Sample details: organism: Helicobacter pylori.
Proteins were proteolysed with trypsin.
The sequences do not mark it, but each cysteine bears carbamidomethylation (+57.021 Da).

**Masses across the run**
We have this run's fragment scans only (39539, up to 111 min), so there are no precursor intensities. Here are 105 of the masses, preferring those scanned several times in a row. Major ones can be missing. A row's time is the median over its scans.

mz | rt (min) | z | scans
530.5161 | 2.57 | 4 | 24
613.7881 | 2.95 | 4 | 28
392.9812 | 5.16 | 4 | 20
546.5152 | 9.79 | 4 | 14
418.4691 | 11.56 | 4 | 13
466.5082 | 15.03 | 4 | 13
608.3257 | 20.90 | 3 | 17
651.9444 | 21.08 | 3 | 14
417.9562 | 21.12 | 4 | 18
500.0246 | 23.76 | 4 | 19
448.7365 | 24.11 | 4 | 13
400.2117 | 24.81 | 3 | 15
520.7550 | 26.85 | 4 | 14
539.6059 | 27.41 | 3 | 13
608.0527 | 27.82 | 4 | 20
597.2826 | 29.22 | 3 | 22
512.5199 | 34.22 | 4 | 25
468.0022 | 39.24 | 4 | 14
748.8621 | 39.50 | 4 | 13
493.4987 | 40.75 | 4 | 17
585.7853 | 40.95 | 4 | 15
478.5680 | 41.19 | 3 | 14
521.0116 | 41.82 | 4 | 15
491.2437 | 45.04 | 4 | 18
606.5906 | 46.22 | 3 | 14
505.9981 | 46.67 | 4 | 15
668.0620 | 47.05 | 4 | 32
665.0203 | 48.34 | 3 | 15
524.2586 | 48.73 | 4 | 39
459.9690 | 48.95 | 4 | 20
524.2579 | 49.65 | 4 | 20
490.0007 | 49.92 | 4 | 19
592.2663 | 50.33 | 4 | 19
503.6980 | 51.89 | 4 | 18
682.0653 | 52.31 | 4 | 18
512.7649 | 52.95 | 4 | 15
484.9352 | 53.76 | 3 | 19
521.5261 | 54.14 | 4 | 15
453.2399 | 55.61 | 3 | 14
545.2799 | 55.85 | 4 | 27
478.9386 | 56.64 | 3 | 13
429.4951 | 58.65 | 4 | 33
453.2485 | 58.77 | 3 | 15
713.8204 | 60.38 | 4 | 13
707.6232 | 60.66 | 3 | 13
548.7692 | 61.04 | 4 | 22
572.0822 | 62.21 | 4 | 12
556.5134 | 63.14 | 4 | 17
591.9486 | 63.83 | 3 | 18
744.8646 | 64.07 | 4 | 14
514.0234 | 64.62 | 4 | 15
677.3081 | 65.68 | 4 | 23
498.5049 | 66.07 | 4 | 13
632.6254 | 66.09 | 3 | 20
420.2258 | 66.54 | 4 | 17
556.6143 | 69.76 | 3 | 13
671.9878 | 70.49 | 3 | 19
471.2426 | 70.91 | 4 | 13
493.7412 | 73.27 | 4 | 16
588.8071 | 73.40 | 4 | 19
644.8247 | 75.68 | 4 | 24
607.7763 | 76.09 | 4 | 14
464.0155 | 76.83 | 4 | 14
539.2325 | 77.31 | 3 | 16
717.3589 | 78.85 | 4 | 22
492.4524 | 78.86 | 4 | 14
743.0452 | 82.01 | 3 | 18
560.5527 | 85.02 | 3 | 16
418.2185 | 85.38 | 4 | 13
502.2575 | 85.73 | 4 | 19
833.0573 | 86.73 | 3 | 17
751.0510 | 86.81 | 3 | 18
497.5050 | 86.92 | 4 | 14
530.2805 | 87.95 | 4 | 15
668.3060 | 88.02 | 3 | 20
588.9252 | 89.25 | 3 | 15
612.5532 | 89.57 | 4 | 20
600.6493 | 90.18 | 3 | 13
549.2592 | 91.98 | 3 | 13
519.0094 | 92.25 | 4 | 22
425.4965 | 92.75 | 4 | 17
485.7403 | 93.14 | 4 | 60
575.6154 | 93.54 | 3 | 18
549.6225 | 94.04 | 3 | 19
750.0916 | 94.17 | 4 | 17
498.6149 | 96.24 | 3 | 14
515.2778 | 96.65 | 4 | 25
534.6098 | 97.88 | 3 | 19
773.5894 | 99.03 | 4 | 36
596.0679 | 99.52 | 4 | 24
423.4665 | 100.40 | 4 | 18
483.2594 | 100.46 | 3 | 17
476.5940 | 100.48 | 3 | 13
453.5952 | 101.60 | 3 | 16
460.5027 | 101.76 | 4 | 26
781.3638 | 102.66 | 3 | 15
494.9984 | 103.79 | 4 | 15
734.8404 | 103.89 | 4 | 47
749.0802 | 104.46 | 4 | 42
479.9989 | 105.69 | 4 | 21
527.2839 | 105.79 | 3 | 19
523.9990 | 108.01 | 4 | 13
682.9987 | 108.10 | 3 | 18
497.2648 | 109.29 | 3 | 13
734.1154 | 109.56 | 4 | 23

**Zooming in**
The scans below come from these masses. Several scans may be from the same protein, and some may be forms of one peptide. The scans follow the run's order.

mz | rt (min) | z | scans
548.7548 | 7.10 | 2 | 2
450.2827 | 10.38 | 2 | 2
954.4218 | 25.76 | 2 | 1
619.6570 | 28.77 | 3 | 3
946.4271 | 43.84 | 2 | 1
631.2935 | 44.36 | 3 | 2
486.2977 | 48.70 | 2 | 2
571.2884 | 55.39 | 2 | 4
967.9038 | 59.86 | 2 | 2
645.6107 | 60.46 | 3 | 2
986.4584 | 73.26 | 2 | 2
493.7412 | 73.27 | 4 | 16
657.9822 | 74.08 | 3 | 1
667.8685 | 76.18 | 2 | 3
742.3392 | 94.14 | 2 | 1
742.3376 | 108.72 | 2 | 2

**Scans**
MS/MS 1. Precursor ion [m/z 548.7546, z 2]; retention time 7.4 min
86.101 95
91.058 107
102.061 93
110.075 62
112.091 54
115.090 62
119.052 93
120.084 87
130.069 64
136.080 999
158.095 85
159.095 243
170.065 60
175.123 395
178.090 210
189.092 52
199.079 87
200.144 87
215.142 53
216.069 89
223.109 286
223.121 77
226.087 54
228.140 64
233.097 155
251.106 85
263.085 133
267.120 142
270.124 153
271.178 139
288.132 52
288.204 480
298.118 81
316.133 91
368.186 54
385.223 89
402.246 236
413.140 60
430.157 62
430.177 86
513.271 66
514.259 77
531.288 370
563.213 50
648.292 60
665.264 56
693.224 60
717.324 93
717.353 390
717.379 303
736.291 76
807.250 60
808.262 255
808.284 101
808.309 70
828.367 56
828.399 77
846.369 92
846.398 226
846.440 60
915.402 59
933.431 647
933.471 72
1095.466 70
Potential peptides:
  YSEWENLR, probability 0.99
Interpreted peaks:
136.080 → a1
158.095 → y1-NH3
175.123 → y1
223.109 → a2
233.097 → b2-H2O
251.106 → b2
271.178 → y2-NH3
288.132 → internal EW-CO
288.204 → y2
298.118 → internal EW-H2O
316.133 → internal EW
385.223 → y3-NH3
402.246 → y3
430.177 → internal WEN
513.271 → y4-H2O
514.259 → y4-NH3
531.288 → y4
717.379 → y5
828.399 → y6-H2O
846.398 → y6
915.402 → y7-H2O
933.431 → y7

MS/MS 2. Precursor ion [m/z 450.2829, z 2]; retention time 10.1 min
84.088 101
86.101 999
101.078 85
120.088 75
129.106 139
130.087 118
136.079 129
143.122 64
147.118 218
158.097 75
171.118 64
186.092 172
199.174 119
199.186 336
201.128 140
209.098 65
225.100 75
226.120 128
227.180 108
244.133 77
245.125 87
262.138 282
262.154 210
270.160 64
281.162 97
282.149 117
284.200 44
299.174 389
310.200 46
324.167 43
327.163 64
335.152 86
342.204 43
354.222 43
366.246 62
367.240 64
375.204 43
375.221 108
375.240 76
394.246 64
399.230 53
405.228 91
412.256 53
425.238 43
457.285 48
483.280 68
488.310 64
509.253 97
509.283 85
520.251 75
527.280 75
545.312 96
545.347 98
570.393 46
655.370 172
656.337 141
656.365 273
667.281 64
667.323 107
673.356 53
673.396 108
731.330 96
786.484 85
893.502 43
Potential peptides:
  LIQGLLDK, probability 0.99
Interpreted peaks:
86.101 → a1
129.106 → y1-H2O
130.087 → y1-NH3
147.118 → y1
199.186 → a2
227.180 → b2
244.133 → y2-H2O
245.125 → y2-NH3
262.138 → y2
284.200 → internal GLL
299.174 → internal IQG
342.204 → internal LLD
375.221 → y3
394.246 → b4-H2O
399.230 → internal GLLD
412.256 → b4
488.310 → y4
545.347 → y5
655.370 → y6-H2O
656.365 → y6-NH3
673.396 → y6
786.484 → y7

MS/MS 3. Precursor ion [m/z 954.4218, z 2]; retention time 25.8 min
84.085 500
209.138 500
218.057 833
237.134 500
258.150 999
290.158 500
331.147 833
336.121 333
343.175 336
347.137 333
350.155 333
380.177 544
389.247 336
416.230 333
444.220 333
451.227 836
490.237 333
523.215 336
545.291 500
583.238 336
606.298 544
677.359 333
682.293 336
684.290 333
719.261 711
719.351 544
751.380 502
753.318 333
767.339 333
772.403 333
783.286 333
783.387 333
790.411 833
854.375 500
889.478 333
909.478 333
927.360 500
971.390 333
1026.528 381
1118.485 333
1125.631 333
Potential peptides:
  M(ox)STTACDVHVAICGIEK, probability 0.99
Interpreted peaks:
258.150 → y2-H2O
331.147 → internal ICG
336.121 → b3
389.247 → y3
451.227 → internal DVHV
606.298 → y5
719.261 → b7-CH4SO
719.351 → y6
772.403 → y7-H2O
783.286 → b7
790.411 → y7
889.478 → y8
1026.528 → y9
1118.485 → b10
1125.631 → y10

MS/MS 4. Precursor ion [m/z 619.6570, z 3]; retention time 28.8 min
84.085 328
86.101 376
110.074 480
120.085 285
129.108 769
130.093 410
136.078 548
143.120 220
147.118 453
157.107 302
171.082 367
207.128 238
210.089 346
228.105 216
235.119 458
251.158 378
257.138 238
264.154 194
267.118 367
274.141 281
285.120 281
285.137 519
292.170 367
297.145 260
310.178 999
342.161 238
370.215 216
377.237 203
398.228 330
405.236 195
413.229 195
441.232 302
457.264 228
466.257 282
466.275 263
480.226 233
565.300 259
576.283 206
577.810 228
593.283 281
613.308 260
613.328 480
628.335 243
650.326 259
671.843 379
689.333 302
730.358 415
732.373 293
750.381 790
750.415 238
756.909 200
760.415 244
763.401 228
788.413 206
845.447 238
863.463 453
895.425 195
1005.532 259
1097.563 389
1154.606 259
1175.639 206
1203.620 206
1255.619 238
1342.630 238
Potential peptides:
  VGSTGLSTGPHLHFGVYK, probability 0.99
Interpreted peaks:
110.074 → immonium H
136.078 → immonium Y
147.118 → y1
310.178 → y2
466.257 → y4
577.810 → y10++
613.328 → y5
628.335 → y11++
671.843 → y12++
750.381 → y6
756.909 → y14++
863.463 → y7
1097.563 → y9
1154.606 → y10
1255.619 → y11
1342.630 → y12

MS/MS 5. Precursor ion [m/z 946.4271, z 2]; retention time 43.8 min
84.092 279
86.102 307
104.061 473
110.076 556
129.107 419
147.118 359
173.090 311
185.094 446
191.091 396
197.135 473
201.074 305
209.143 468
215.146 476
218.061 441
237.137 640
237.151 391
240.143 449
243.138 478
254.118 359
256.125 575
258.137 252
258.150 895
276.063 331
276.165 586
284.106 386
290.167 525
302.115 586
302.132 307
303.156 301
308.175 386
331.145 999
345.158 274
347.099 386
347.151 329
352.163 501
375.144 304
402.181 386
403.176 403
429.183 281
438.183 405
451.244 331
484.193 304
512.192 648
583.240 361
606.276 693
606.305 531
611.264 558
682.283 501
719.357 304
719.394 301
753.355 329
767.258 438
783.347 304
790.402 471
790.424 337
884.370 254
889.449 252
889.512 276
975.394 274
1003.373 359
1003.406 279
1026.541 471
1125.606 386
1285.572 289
Compared with scan 3, the neutral mass is about 15.99 Da lighter. Recurring here: that scan's y5, y7 and y9.
Potential peptides:
  MSTTACDVHVAICGIEK, probability 0.99
Interpreted peaks:
110.076 → immonium H
129.107 → y1-H2O
147.118 → y1
191.091 → a2
201.074 → b2-H2O
258.150 → y2-H2O
276.165 → y2
302.115 → b3-H2O
308.175 → internal HVA
331.145 → internal ICG
352.163 → internal DVH
375.144 → internal CDV
402.181 → internal AICG
403.176 → b4-H2O
512.192 → internal CDVH
606.305 → y5
719.394 → y6
767.258 → b7
790.402 → y7
889.512 → y8
1003.406 → b9
1026.541 → y9
1125.606 → y10

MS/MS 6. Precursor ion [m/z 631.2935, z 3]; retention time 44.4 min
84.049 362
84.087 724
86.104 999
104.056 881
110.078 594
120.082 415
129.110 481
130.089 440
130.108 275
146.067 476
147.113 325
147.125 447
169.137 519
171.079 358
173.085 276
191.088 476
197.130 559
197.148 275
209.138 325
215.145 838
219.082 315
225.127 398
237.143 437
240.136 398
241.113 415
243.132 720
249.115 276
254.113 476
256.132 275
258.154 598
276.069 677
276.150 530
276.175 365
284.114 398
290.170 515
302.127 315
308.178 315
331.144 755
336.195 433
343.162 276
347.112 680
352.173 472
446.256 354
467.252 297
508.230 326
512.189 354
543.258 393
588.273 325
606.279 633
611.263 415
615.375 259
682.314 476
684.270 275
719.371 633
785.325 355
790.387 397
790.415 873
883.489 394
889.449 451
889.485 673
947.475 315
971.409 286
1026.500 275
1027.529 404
Potential peptides:
  MSTTACDVHVAICGIEK, probability 0.99
Interpreted peaks:
104.056 → a1
130.089 → y1-NH3
147.113 → y1
191.088 → a2
219.082 → b2
258.154 → y2-H2O
276.150 → y2
302.127 → b3-H2O
331.144 → internal ICG
446.256 → y4
512.189 → internal CDVH
588.273 → y5-H2O
606.279 → y5
719.371 → y6
790.415 → y7
889.485 → y8
1026.500 → y9

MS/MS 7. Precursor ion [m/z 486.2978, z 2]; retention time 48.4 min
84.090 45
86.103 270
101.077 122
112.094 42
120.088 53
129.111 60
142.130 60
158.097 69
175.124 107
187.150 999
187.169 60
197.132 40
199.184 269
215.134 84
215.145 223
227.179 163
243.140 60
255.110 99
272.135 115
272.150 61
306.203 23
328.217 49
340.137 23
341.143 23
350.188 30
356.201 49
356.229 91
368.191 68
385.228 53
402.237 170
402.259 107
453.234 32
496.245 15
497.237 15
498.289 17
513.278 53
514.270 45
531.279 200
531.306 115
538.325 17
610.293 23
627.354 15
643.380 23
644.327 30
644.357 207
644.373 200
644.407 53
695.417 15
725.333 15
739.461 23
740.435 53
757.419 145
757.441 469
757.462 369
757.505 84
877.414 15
Potential peptides:
  TILLELNR, probability 0.99
Interpreted peaks:
129.111 → immonium R
158.097 → y1-NH3
175.124 → y1
187.150 → a2
197.132 → b2-H2O
215.134 → b2
272.135 → y2-NH3
328.217 → b3
385.228 → y3-NH3
402.237 → y3
513.278 → y4-H2O
514.270 → y4-NH3
531.279 → y4
627.354 → y5-NH3
644.373 → y5
739.461 → y6-H2O
740.435 → y6-NH3
757.462 → y6

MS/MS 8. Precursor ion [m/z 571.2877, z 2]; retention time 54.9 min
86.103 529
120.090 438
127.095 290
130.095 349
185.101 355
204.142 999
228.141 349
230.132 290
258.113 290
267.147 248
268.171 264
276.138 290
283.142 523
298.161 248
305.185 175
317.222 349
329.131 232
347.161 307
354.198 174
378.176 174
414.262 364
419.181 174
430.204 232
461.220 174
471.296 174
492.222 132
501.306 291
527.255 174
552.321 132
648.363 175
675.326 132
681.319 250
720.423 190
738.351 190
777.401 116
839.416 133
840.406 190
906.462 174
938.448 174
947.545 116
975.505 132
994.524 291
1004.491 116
Potential peptides:
  M(ox)AQFFSPLGK, probability 0.99
Interpreted peaks:
204.142 → y2
268.171 → internal PLG
283.142 → b3-CH4SO
317.222 → y3
329.131 → b3-H2O
414.262 → y4
430.204 → b4-CH4SO
501.306 → y5
648.363 → y6
777.401 → y7-H2O
906.462 → y8-NH3
938.448 → b8
994.524 → y9

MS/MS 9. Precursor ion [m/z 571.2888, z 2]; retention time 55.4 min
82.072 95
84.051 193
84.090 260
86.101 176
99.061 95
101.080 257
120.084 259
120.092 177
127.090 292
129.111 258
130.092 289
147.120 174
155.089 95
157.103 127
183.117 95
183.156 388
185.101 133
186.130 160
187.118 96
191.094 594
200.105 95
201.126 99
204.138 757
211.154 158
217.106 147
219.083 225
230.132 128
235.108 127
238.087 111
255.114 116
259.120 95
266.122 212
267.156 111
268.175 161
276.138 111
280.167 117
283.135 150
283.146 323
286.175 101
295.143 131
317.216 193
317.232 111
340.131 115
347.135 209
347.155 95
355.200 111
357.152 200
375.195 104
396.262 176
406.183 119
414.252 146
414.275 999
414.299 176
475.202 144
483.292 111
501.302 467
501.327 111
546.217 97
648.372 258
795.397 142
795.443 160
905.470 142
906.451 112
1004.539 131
The same precursor as scan 8. Shared peaks include that scan's y2, y3, y5 and y6.
Potential peptides:
  M(ox)AQFFSPLGK, probability 0.99
Interpreted peaks:
204.138 → y2
219.083 → b2
283.146 → b3-CH4SO
317.216 → y3
347.135 → b3
355.200 → internal SPLG
396.262 → y4-H2O
414.275 → y4
483.292 → y5-H2O
501.302 → y5
648.372 → y6
795.443 → y7
905.470 → y8-H2O
906.451 → y8-NH3

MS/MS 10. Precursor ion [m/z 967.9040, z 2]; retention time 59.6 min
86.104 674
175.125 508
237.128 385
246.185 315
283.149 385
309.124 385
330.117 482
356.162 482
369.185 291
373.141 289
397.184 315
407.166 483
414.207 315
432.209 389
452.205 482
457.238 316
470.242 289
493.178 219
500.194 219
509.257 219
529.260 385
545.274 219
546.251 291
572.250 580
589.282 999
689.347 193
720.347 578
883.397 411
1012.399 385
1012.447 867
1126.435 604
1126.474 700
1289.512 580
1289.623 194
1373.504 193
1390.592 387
Potential peptides:
  LGENMTYNEYMPTTDR, probability 0.99
Interpreted peaks:
175.125 → y1
397.184 → b4-NH3
414.207 → b4
572.250 → y5-NH3
589.282 → y5
720.347 → y6
883.397 → y7
1012.447 → y8
1126.474 → y9
1289.512 → y10
1390.592 → y11

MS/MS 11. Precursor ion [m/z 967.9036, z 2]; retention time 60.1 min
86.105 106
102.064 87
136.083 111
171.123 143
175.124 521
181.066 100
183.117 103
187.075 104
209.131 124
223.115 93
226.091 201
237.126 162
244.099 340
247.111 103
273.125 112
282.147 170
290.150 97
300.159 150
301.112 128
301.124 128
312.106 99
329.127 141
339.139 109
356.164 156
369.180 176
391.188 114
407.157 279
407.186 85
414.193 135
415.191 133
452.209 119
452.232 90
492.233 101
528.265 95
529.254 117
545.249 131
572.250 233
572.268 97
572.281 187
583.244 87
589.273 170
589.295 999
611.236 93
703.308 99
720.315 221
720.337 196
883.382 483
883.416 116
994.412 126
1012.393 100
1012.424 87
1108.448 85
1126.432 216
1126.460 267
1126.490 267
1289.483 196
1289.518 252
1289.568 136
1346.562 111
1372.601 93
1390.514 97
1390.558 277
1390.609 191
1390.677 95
Same precursor as scan 10. Shared peaks include scan 10's y1, y5, y6, y7, y8, y9 and y11.
Potential peptides:
  LGENMTYNEYMPTTDR, probability 0.99
Interpreted peaks:
175.124 → y1
187.075 → internal GE
244.099 → internal EN
273.125 → y2-NH3
282.147 → b3-H2O
290.150 → y2
300.159 → b3
301.112 → internal GEN
391.188 → y3
407.157 → internal YNE
414.193 → b4
415.191 → internal PTTD
492.233 → y4
545.249 → b5
572.268 → y5-NH3
589.295 → y5
703.308 → y6-NH3
720.337 → y6
883.382 → y7
994.412 → y8-H2O
1012.424 → y8
1108.448 → y9-H2O
1126.490 → y9
1289.568 → y10
1346.562 → b11
1372.601 → y11-H2O
1390.609 → y11

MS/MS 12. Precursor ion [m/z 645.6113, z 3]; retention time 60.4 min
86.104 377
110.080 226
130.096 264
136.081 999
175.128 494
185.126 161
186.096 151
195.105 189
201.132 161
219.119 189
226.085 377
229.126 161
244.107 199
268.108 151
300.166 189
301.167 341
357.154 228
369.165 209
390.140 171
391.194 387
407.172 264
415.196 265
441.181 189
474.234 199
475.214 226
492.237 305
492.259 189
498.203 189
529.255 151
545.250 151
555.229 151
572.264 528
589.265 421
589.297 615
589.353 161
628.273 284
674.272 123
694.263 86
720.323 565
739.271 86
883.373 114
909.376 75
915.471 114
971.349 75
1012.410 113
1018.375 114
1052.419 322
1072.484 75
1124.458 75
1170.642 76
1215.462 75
The same neutral mass as scan 11, at another charge and at about the same time. Recurring here: scan 11's b3, b5, y3, y4, y5, y6, y7 and y8.
Potential peptides:
  LGENMTYNEYMPTTDR, probability 0.99
Interpreted peaks:
300.166 → b3
391.194 → y3
474.234 → y4-H2O
475.214 → y4-NH3
492.237 → y4
498.203 → y8-NH3++
545.250 → b5
555.229 → y9-NH3++
572.264 → y5-NH3
589.297 → y5
628.273 → b6-H2O
720.323 → y6
883.373 → y7
1012.410 → y8
1052.419 → b9
1215.462 → b10

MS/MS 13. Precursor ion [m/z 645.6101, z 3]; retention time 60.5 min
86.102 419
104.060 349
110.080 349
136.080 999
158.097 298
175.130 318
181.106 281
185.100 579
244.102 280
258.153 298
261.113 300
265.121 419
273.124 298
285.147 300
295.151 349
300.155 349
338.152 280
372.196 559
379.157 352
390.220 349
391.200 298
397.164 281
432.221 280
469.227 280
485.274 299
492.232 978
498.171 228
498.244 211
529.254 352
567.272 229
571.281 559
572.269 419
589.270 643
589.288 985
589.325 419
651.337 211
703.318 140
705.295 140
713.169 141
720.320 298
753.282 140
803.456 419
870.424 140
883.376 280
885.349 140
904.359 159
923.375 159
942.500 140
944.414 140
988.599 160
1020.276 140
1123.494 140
The same precursor as scan 12 and at about the same time. The peaks in common include that scan's y3, y4, y5, y6 and y7.
Potential peptides:
  LGENMTYNEYMPTTDR, probability 0.90
Interpreted peaks:
158.097 → y1-NH3
273.124 → y2-NH3
295.151 → y5++
300.155 → b3
379.157 → internal TYN
391.200 → y3
397.164 → b4-NH3
492.232 → y4
571.281 → y5-H2O
572.269 → y5-NH3
589.288 → y5
703.318 → y6-NH3
720.320 → y6
883.376 → y7
923.375 → b8

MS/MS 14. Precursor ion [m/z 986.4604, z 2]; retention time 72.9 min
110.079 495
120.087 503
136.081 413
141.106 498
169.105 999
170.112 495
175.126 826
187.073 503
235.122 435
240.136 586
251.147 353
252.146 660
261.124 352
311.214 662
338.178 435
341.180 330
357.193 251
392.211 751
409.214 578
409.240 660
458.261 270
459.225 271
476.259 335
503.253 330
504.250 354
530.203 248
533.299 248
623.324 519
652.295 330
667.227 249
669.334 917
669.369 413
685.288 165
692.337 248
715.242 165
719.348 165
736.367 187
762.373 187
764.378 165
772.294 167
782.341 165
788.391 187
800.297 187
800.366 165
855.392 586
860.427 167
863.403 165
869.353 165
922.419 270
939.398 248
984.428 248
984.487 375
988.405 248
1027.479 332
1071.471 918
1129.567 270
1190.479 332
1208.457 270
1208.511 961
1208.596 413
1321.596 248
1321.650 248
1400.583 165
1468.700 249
Potential peptides:
  GELGFFIHSEGEPYPHR, probability 0.99
Interpreted peaks:
175.126 → y1
187.073 → b2
338.178 → internal IHS
392.211 → y3-NH3
409.240 → y3
504.250 → b5
652.295 → b12++
669.334 → y5
764.378 → b7
782.341 → b14++
855.392 → y7
984.428 → y8
1071.471 → y9
1190.479 → y10-H2O
1208.511 → y10
1321.650 → y11
1400.583 → b13
1468.700 → y12

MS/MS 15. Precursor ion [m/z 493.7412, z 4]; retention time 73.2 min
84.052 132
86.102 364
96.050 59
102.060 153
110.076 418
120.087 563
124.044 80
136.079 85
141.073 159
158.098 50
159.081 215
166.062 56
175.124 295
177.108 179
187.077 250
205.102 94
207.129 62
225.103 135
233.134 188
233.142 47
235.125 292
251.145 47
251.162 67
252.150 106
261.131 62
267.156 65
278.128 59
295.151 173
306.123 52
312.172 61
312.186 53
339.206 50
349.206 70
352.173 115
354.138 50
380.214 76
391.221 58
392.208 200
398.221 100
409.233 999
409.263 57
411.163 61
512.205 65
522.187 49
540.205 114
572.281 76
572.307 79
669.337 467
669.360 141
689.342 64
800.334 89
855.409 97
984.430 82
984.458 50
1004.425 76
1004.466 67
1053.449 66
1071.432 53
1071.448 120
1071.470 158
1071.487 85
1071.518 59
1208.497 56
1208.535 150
Same neutral mass as scan 14, at another charge and at about the same time. Shared peaks include scan 14's b2, y1, y3, y5, y7, y9 and y10.
Potential peptides:
  GELGFFIHSEGEPYPHR, probability 0.99
Interpreted peaks:
136.079 → immonium Y
158.098 → y1-NH3
159.081 → a2
175.124 → y1
187.077 → b2
278.128 → y4-NH3++
295.151 → y2-NH3
312.172 → y2
354.138 → internal HSE
391.221 → y3-H2O
392.208 → y3-NH3
398.221 → internal FIH
409.233 → y3
411.163 → internal HSEG
572.281 → y4
669.337 → y5
855.409 → y7
984.458 → y8
1053.449 → y9-H2O
1071.487 → y9
1208.535 → y10

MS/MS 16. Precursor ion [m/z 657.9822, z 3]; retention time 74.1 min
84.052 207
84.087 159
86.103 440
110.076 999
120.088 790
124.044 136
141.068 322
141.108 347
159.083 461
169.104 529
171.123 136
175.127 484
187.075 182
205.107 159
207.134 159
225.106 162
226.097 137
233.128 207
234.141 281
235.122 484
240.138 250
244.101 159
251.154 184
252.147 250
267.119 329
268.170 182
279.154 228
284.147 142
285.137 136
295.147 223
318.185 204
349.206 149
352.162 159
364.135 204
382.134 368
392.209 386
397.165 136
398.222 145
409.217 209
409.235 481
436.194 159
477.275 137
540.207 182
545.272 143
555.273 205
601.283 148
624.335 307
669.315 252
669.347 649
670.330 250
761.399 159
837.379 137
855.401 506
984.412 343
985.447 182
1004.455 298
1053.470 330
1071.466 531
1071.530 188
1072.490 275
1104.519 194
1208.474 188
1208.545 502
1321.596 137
Same neutral mass as scan 15, in a different charge state. Shared peaks include scan 15's b2, y3, y5, y7, y9 and y10.
Potential peptides:
  GELGFFIHSEGEPYPHR, probability 0.90
Interpreted peaks:
187.075 → b2
295.147 → y2-NH3
318.185 → internal LGF
352.162 → internal GFF
392.209 → y3-NH3
398.222 → internal FIH
409.235 → y3
555.273 → y4-NH3
669.347 → y5
837.379 → y7-H2O
855.401 → y7
1053.470 → y9-H2O
1071.466 → y9
1208.545 → y10
1321.596 → y11

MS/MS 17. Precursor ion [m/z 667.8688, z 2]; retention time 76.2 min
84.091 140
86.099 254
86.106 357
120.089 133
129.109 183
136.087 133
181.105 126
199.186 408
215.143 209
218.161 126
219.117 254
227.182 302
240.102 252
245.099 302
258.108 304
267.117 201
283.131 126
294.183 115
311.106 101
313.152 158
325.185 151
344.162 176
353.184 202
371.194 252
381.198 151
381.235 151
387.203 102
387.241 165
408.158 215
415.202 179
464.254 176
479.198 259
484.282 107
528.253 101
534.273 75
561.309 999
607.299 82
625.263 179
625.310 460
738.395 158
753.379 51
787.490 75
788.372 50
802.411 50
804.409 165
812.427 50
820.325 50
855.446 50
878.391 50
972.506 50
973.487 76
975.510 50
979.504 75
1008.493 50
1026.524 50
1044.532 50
Potential peptides:
  IIEQLIPM(ox)YAK, probability 0.99
Interpreted peaks:
86.099 → immonium L/I
199.186 → a2
227.182 → b2
313.152 → y5++
353.184 → internal IEQ-H2O
371.194 → internal IEQ
408.158 → internal PM(ox)Y
464.254 → y4-CH4SO
479.198 → internal PM(ox)YA
484.282 → b4
528.253 → y4
561.309 → y5-CH4SO
625.310 → y5
738.395 → y6
787.490 → y7-CH4SO

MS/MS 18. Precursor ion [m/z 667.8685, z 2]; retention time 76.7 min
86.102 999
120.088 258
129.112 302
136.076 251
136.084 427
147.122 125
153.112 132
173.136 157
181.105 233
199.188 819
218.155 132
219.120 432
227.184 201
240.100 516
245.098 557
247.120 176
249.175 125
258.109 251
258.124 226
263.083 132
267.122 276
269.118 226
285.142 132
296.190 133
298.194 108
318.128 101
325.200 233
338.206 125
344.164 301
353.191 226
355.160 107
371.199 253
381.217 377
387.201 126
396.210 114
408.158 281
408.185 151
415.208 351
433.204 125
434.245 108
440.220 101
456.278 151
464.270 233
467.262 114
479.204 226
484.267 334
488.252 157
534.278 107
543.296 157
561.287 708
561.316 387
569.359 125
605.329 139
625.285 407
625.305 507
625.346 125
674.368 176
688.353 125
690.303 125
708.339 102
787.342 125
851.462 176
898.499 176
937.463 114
Potential peptides:
  IIEQLIPM(ox)YAK, probability 0.99
Interpreted peaks:
136.076 → immonium Y
199.188 → a2
218.155 → y2
227.184 → b2
338.206 → b3-H2O
381.217 → y3
467.262 → b4-NH3
484.267 → b4
561.316 → y5-CH4SO
625.305 → y5
851.462 → y7

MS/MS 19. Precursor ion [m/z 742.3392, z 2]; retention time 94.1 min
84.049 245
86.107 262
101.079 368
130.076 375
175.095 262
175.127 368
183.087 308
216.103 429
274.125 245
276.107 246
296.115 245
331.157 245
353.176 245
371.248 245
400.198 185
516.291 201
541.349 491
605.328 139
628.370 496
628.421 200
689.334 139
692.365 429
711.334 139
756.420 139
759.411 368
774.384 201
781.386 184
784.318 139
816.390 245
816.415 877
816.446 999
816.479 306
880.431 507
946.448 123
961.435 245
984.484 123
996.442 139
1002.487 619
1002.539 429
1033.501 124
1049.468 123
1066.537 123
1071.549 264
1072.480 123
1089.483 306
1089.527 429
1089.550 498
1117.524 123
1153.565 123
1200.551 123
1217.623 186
Potential peptides:
  MAQSWGMSGIM(ox)LR, probability 0.90
Interpreted peaks:
175.095 → a2
541.349 → y5-CH4SO
605.328 → y5
628.370 → y6-CH4SO
692.365 → y6
759.411 → y7-CH4SO
816.446 → y8-CH4SO
880.431 → y8
1049.468 → b10
1066.537 → y9
1089.550 → y10-CH4SO
1153.565 → y10
1217.623 → y11-CH4SO

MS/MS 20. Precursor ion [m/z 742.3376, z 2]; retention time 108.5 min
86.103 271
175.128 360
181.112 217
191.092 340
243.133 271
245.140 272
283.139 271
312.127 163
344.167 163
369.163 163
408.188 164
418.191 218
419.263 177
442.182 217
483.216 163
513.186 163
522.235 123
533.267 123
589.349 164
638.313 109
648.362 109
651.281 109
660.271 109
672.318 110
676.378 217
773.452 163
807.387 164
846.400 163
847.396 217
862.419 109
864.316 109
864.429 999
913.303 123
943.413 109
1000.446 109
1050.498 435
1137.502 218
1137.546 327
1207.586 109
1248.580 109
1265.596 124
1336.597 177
Potential peptides:
  M(ox)AQSWGMSGIMLR, probability 0.99
Interpreted peaks:
191.092 → a2
283.139 → b3-CH4SO
589.349 → y5
676.378 → y6
807.387 → y7
846.400 → y8-H2O
847.396 → y8-NH3
864.429 → y8
1050.498 → y9
1137.546 → y10
1248.580 → y11-NH3
1265.596 → y11
1336.597 → y12

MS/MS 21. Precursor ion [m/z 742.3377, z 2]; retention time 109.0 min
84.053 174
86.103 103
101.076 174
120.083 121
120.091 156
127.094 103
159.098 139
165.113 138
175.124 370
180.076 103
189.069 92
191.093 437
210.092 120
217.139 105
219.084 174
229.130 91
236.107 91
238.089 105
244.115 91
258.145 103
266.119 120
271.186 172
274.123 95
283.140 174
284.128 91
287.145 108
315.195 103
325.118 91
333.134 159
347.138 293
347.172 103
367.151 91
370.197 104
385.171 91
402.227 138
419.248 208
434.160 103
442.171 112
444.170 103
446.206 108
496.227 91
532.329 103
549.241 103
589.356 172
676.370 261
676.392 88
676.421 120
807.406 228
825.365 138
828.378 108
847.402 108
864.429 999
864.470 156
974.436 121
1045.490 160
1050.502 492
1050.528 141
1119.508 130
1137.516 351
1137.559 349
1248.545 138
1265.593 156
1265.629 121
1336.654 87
Same precursor as scan 20. Recurring here: that scan's y5, y6, y7, y8 and y10.
Potential peptides:
  M(ox)AQSWGMSGIMLR, probability 0.99
Interpreted peaks:
175.124 → y1
219.084 → b2
258.145 → internal SGI
271.186 → y2-NH3
283.140 → b3-CH4SO
347.138 → b3
402.227 → y3-NH3
419.248 → y3
434.160 → b4
532.329 → y4
589.356 → y5
676.392 → y6
807.406 → y7
847.402 → y8-NH3
864.429 → y8
1050.528 → y9
1119.508 → y10-H2O
1137.559 → y10
1248.545 → y11-NH3
1265.629 → y11
1336.654 → y12

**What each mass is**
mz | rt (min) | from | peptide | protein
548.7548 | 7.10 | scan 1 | YSEWENLR | Iron-sulfur cluster-binding protein (A0AB36S2P7)
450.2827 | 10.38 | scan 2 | LIQGLLDK | nuoD
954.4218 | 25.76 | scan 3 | M(ox)STTACDVHVAICGIEK | Iron-sulfur cluster-binding protein (A0AB36S2P7)
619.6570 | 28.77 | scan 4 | VGSTGLSTGPHLHFGVYK | Metalloendopeptidase like protein (A0A377IRH3)
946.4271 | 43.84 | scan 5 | MSTTACDVHVAICGIEK | Iron-sulfur cluster-binding protein (A0AB36S2P7)
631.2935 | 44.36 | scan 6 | MSTTACDVHVAICGIEK | Iron-sulfur cluster-binding protein (A0AB36S2P7)
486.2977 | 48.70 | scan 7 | TILLELNR | nuoD
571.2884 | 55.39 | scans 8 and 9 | M(ox)AQFFSPLGK | Iron-sulfur cluster-binding protein (A0AB36S2P7)
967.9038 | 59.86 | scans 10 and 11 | LGENMTYNEYMPTTDR | nuoD
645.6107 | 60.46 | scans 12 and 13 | LGENMTYNEYMPTTDR | nuoD
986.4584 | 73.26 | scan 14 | GELGFFIHSEGEPYPHR | nuoD
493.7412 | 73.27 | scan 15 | GELGFFIHSEGEPYPHR | nuoD
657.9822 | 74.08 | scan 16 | GELGFFIHSEGEPYPHR | nuoD
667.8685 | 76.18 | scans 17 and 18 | IIEQLIPM(ox)YAK | nuoD
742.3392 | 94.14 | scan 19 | MAQSWGMSGIM(ox)LR | nuoD
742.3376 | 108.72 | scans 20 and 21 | M(ox)AQSWGMSGIMLR | nuoD

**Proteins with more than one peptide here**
- Scans 1, 3, 5, 6, 8 and 9: 3 peptides of Iron-sulfur cluster-binding protein (BB468_06205, A0AB36S2P7). These scans cover residues 46-53, 228-244 and 434-443 of its 481 residues.
- Scans 2, 7, 10, 11, 12, 13, 14, 15, 16, 17, 18, 19, 20 and 21: 6 peptides of NADH-quinone oxidoreductase subunit D (nuoD, Q9ZJW4). These scans cover residues 67-82, 116-123, 201-208, 226-238, 287-297 and 351-367 of its 409 residues.